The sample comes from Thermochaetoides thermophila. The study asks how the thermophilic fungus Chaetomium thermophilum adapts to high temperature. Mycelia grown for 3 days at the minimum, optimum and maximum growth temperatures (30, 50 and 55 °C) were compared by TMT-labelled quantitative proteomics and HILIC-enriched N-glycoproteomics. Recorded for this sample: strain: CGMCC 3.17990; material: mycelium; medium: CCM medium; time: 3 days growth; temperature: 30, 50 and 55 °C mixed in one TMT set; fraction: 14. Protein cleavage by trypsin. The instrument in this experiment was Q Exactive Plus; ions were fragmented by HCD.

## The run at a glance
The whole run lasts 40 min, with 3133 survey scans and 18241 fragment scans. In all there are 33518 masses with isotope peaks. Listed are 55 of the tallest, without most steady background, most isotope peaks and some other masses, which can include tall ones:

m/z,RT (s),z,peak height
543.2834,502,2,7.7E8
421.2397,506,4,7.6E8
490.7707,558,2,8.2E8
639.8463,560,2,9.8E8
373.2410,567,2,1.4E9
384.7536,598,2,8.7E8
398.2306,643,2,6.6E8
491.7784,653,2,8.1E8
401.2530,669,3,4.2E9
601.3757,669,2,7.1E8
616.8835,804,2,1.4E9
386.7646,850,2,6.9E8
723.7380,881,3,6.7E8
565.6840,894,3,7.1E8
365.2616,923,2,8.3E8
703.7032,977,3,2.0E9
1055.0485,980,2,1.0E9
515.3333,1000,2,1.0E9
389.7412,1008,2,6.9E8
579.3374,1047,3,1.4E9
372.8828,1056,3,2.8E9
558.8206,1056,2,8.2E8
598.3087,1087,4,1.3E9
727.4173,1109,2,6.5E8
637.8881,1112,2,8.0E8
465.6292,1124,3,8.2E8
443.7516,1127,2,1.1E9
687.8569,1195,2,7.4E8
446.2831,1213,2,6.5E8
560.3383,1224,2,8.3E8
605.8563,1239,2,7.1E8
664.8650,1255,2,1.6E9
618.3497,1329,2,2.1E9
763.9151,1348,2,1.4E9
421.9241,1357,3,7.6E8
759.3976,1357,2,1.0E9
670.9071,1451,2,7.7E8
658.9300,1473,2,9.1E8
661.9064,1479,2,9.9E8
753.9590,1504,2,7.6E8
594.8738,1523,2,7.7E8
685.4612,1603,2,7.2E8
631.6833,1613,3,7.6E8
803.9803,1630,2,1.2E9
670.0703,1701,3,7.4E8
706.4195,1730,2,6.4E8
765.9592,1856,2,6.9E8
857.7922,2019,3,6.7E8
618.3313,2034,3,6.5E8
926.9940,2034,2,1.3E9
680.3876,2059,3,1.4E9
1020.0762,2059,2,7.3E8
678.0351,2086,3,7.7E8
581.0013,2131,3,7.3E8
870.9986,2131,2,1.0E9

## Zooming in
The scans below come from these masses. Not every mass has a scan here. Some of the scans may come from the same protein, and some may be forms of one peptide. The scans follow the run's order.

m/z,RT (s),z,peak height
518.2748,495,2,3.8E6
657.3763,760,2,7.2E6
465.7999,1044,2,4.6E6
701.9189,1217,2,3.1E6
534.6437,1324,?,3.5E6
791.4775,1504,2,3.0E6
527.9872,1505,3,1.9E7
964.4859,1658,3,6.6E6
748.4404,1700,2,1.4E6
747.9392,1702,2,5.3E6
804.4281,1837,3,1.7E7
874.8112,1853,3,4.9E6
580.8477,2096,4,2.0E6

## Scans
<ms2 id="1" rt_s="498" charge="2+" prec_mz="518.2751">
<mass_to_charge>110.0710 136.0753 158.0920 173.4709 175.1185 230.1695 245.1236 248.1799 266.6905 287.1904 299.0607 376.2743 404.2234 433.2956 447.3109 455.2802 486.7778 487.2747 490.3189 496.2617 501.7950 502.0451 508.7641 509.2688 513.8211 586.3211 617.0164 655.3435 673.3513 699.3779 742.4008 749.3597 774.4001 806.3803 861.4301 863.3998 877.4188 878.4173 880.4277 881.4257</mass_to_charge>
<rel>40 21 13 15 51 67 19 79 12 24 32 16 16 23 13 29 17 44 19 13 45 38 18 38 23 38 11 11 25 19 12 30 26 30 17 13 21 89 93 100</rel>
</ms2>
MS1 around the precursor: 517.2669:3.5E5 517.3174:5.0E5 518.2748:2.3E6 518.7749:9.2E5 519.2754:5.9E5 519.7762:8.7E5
Possible sequences:
* [TMT6plex]-GPAMSTSR, 99%
Fragment ions: 175.12 is y1; 749.36 is y7; 287.19 is b1; 455.28 is b3; 586.32 is b4; 673.35 is b5; 774.40 is b6; 861.43 is b7; 158.09 is y1-NH3; 245.12 is y2-NH3; 655.34 is b5-H2O; 509.27 is precursor-H2O 2+; 230.17 is whole tag

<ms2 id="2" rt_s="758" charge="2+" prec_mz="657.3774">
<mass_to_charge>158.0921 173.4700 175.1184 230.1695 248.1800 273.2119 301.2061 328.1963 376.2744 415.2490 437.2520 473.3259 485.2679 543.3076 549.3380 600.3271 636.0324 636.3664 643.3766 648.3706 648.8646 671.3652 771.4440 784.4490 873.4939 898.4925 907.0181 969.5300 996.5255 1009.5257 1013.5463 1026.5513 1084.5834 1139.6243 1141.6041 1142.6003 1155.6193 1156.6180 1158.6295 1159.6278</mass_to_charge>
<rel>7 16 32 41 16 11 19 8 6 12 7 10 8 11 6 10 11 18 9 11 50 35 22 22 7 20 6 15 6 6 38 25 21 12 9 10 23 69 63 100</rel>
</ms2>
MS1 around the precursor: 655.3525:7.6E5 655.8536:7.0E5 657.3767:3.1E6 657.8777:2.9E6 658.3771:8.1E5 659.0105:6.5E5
Possible sequences:
* [TMT6plex]-ANQGAINAGLR, 99%
Fragment ions: 175.12 is y1; 771.44 is y8; 1013.55 is y10; 301.21 is b1; 415.25 is b2; 543.31 is b3; 600.33 is b4; 671.37 is b5; 784.45 is b6; 898.49 is b7; 969.53 is b8; 1026.55 is b9; 1139.62 is b10; 158.09 is y1-NH3; 328.20 is y3-NH3; 996.53 is y10-NH3; 1009.53 is b9-NH3; 273.21 is a1; 648.37 is precursor-H2O 2+; 648.86 is precursor-NH3 2+; 230.17 is whole tag

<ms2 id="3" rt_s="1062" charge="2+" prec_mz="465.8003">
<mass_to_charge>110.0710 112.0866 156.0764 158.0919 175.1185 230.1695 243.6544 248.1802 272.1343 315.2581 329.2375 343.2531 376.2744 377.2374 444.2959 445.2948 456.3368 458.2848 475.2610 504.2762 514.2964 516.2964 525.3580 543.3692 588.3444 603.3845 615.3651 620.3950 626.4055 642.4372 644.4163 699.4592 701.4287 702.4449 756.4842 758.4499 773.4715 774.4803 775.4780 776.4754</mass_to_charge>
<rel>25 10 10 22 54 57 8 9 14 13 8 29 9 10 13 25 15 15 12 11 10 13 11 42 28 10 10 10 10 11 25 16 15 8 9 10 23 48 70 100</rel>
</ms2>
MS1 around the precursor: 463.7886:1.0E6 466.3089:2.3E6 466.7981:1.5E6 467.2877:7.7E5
Possible sequences:
* [TMT6plex]-LISVGGR, 90%
Fragment ions: 175.12 is y1; 475.26 is y5; 588.34 is y6; 343.25 is b1; 456.34 is b2; 543.37 is b3; 642.44 is b4; 699.46 is b5; 756.48 is b6; 158.09 is y1-NH3; 272.13 is y3-NH3; 525.36 is b3-H2O; 315.26 is a1; 112.09 is immonium R-NH3; 230.17 is whole tag

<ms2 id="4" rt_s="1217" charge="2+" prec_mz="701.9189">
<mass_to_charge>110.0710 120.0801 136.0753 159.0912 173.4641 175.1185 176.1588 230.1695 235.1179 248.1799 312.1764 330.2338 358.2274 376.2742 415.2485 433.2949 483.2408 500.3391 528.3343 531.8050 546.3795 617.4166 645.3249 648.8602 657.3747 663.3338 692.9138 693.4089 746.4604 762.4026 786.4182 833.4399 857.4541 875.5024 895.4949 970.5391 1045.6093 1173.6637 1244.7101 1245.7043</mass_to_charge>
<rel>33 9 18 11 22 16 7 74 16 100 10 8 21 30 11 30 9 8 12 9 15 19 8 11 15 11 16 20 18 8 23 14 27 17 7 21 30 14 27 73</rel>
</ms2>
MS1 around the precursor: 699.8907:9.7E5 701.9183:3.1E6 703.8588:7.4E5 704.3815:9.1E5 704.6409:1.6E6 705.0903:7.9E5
Possible sequences: unassigned

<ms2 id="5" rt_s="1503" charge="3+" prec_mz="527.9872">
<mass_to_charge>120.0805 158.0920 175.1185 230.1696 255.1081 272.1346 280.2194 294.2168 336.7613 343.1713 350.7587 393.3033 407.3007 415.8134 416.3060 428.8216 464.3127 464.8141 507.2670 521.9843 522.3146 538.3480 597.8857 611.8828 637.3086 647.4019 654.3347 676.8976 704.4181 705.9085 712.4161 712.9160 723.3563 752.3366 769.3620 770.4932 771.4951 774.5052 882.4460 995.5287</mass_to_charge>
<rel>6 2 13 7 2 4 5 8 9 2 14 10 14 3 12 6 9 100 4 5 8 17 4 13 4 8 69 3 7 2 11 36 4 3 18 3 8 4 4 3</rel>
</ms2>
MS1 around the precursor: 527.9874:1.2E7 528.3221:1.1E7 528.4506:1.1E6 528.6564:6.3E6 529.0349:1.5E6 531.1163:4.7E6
Possible sequences:
* [TMT6plex]-K[TMT6plex]ILHLNDDR, 98%
Fragment ions: 175.12 is y1; 769.36 is y6; 882.45 is y7; 995.53 is y8; 294.22 is b1 2+; 350.76 is b2 2+; 407.30 is b3 2+; 704.42 is b8 2+; 158.09 is y1-NH3; 272.13 is y2-H2O; 752.34 is y6-NH3; 521.98 is precursor-H2O 3+; 522.31 is precursor-NH3 3+; 230.17 is whole tag

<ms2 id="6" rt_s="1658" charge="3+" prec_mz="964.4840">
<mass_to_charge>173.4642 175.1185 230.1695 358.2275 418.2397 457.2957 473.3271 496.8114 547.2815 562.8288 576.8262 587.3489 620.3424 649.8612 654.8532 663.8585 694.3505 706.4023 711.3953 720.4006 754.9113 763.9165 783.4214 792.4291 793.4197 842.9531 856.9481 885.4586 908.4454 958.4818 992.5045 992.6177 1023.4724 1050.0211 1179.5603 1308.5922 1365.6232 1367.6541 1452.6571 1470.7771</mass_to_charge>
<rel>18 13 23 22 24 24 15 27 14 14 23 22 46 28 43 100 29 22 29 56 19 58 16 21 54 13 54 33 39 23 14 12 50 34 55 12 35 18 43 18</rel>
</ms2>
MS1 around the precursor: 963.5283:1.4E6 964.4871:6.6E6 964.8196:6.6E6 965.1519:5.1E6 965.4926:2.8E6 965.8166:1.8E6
Possible sequences:
* [TMT6plex]-K[TMT6plex]YLEC[Carbamidomethyl]SSLSGEGVDDVFEAATR, 99%
Fragment ions: 175.12 is y1; 418.24 is y4; 547.28 is y5; 694.35 is y6; 793.42 is y7; 908.45 is y8; 1023.47 is y9; 1179.56 is y11; 1308.59 is y12; 1365.62 is y13; 1452.66 is y14; 992.62 is b4; 496.81 is b4 2+; 576.83 is b5 2+; 620.34 is b6 2+; 663.86 is b7 2+; 720.40 is b8 2+; 763.92 is b9 2+; 792.43 is b10 2+; 856.95 is b11 2+; 885.46 is b12 2+; 992.50 is b14 2+; 1050.02 is b15 2+; 654.85 is b7-H2O 2+; 711.40 is b8-H2O 2+; 754.91 is b9-H2O 2+; 783.42 is b10-H2O 2+; 958.48 is precursor-H2O 3+; 230.17 is whole tag

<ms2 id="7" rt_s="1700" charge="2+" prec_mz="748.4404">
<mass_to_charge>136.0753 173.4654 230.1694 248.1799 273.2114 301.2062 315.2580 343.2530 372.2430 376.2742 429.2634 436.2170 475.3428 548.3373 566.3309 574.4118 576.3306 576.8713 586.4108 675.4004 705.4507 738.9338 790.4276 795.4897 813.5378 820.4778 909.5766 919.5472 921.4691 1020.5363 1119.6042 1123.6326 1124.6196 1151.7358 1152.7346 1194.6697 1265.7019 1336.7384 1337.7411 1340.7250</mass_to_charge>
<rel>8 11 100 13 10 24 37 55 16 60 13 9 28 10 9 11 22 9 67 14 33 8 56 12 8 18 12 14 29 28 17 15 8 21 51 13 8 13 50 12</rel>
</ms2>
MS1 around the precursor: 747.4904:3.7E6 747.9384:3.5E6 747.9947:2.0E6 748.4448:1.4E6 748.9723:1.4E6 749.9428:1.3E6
Possible sequences:
* [TMT6plex]-AAGFVDMVVK[TMT6plex] as its M+1 isotope, 99%
Fragment ions: 376.27 is y1; 475.34 is y2; 574.41 is y3; 705.45 is y4; 820.48 is y5; 919.55 is y6; 1123.63 is y8; 1194.67 is y9; 301.21 is b1; 372.24 is b2; 429.26 is b3; 576.33 is b4; 675.40 is b5; 790.43 is b6; 921.47 is b7; 1020.54 is b8; 1119.60 is b9; 273.21 is a1; 548.34 is a4; 738.93 is precursor-H2O 2+; 230.17 is whole tag

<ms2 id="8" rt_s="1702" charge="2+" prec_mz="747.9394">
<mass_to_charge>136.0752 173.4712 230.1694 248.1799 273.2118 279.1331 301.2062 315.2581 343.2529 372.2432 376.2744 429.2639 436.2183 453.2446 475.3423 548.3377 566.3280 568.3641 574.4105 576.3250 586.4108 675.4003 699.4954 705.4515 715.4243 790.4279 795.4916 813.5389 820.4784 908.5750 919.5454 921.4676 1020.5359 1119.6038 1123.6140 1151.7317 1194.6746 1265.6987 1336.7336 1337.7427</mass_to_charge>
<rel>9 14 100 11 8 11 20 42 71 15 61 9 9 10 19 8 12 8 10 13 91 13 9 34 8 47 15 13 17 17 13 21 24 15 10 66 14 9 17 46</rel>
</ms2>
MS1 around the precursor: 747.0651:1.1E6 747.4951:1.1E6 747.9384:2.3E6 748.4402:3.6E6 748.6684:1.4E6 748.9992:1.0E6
Possible sequences:
* [TMT6plex]-AAGFVDMVVK[TMT6plex], 99%
Fragment ions: 376.27 is y1; 475.34 is y2; 574.41 is y3; 705.45 is y4; 820.48 is y5; 919.55 is y6; 1194.67 is y9; 301.21 is b1; 372.24 is b2; 429.26 is b3; 675.40 is b5; 790.43 is b6; 921.47 is b7; 1020.54 is b8; 1119.60 is b9; 273.21 is a1; 230.17 is whole tag
Another precursor seems to contribute: [TMT6plex]-IPGAINIPIK[TMT6plex] (2+), giving 568.36 is b4; 586.41 is y3; 699.50 is y4; 795.49 is b6; 813.54 is y5; 908.58 is b7; 1151.73 is y9

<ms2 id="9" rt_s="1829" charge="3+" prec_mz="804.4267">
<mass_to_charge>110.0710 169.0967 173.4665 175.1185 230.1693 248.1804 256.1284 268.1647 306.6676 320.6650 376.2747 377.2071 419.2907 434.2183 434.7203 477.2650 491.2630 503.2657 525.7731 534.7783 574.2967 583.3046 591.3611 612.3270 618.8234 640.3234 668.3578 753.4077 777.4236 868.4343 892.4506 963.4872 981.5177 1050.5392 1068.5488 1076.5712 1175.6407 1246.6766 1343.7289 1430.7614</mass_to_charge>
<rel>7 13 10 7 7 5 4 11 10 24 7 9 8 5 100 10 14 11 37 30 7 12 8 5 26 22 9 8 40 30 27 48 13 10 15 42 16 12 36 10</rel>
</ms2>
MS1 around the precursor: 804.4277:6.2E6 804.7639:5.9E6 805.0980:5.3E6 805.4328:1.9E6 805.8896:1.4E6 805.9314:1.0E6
Possible sequences:
* [TMT6plex]-DTGHLDISPAVLADGEFGLVR, 99%
Fragment ions: 175.12 is y1; 591.36 is y5; 777.42 is y7; 892.45 is y8; 963.49 is y9; 1076.57 is y10; 1175.64 is y11; 1246.68 is y12; 1343.73 is y13; 1430.76 is y14; 503.27 is b3; 640.32 is b4; 320.67 is b4 2+; 753.41 is b5; 377.21 is b5 2+; 868.43 is b6; 434.72 is b6 2+; 981.52 is b7; 491.26 is b7 2+; 1068.55 is b8; 534.78 is b8 2+; 583.30 is b9 2+; 618.82 is b10 2+; 668.36 is b11 2+; 1050.54 is b8-H2O; 525.77 is b8-H2O 2+; 574.30 is b9-H2O 2+; 612.33 is a4; 169.10 is PA internal; 256.13 is SPA internal; 268.16 is PAV internal; 110.07 is immonium H; 230.17 is whole tag

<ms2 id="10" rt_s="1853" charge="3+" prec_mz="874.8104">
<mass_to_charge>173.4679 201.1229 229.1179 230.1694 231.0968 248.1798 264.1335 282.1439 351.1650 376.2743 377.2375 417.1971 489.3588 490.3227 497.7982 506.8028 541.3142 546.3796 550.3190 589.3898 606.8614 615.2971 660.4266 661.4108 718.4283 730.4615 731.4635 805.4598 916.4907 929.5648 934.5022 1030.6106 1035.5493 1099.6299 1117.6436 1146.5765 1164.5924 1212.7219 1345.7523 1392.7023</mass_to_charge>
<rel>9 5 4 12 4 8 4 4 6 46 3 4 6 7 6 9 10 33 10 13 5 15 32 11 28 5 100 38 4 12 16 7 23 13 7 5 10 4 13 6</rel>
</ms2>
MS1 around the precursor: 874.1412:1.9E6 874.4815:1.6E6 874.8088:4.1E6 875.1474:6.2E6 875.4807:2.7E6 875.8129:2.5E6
Possible sequences:
* [TMT6plex]-FIVAAPTTSIDLETESGDGIK[TMT6plex], 99%
Fragment ions: 376.27 is y1; 489.36 is y2; 546.38 is y3; 661.41 is y4; 718.43 is y5; 805.46 is y6; 934.50 is y7; 1035.55 is y8; 1164.59 is y9; 1392.70 is y11; 377.24 is b1; 490.32 is b2; 589.39 is b3; 660.43 is b4; 731.46 is b5; 929.56 is b7; 1030.61 is b8; 1117.64 is b9; 1345.75 is b11; 916.49 is y7-H2O; 1146.58 is y9-H2O; 1099.63 is b9-H2O; 1212.72 is b10-H2O; 201.12 is SI internal; 229.12 is ID internal; 231.10 is ET internal; 417.20 is TSID internal; 615.30 is PTTSID internal; 230.17 is whole tag

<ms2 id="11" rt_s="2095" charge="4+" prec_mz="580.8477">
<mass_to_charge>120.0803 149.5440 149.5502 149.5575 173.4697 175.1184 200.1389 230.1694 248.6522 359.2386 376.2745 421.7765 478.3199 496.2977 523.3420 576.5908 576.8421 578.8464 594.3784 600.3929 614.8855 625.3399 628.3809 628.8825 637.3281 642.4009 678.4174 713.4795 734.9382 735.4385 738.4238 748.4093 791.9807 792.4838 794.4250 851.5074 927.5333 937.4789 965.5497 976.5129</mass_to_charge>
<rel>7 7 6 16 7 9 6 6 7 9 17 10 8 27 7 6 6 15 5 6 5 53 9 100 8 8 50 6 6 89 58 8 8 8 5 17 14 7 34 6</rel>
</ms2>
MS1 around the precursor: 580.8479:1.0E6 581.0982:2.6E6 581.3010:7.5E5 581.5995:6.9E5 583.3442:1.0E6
Possible sequences:
* [TMT6plex]-AK[TMT6plex]PSISDVVNILEHLAR, 99%
Fragment ions: 175.12 is y1; 359.24 is y3; 496.30 is y4; 248.65 is y4 2+; 625.34 is y5; 738.42 is y6; 851.51 is y7; 965.55 is y8; 421.78 is b4 2+; 478.32 is b5 2+; 628.88 is b8 2+; 678.42 is b9 2+; 735.44 is b10 2+; 791.98 is b11 2+; 576.59 is precursor-NH3 4+; 230.17 is whole tag; 576.84 is precursor-NH3 4+ isotope; 792.48 is b11 2+ isotope

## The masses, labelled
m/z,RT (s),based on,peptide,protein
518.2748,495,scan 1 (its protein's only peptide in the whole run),[TMT6plex]-GPAMSTSR,NUP37 (rests on one peptide)
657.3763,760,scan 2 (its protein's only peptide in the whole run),[TMT6plex]-ANQGAINAGLR,INO80 complex subunit 4 (G0SDE9) (rests on one peptide)
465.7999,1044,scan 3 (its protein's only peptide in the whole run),[TMT6plex]-LISVGGR,Acetyltransferase-like protein (G0SEN9) (rests on one peptide)
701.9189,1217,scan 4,unassigned,-
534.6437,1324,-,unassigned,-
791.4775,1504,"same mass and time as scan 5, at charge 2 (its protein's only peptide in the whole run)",[TMT6plex]-K[TMT6plex]ILHLNDDR,C2H2-type domain-containing protein (G0S9I1) (rests on one peptide)
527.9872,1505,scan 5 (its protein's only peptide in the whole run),[TMT6plex]-K[TMT6plex]ILHLNDDR,C2H2-type domain-containing protein (G0S9I1) (rests on one peptide)
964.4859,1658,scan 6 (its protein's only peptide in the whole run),[TMT6plex]-K[TMT6plex]YLEC[Carbamidomethyl]SSLSGEGVDDVFEAATR,Putative GTP binding protein (G0S4J9) (rests on one peptide)
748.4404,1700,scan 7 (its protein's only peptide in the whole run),[TMT6plex]-AAGFVDMVVK[TMT6plex] as its M+1 isotope,Methyltransferase-like protein (G0S2D3) (rests on one peptide)
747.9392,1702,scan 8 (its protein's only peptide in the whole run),[TMT6plex]-AAGFVDMVVK[TMT6plex],Methyltransferase-like protein (G0S2D3) (rests on one peptide)
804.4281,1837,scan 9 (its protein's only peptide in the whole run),[TMT6plex]-DTGHLDISPAVLADGEFGLVR,Ubiquinone biosynthesis protein (G0SB15) (rests on one peptide)
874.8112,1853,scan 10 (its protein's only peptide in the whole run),[TMT6plex]-FIVAAPTTSIDLETESGDGIK[TMT6plex],MRI1 (rests on one peptide)
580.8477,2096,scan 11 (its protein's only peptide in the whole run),[TMT6plex]-AK[TMT6plex]PSISDVVNILEHLAR,Peptidase C14 caspase domain-containing protein (G0S1H7) (rests on one peptide)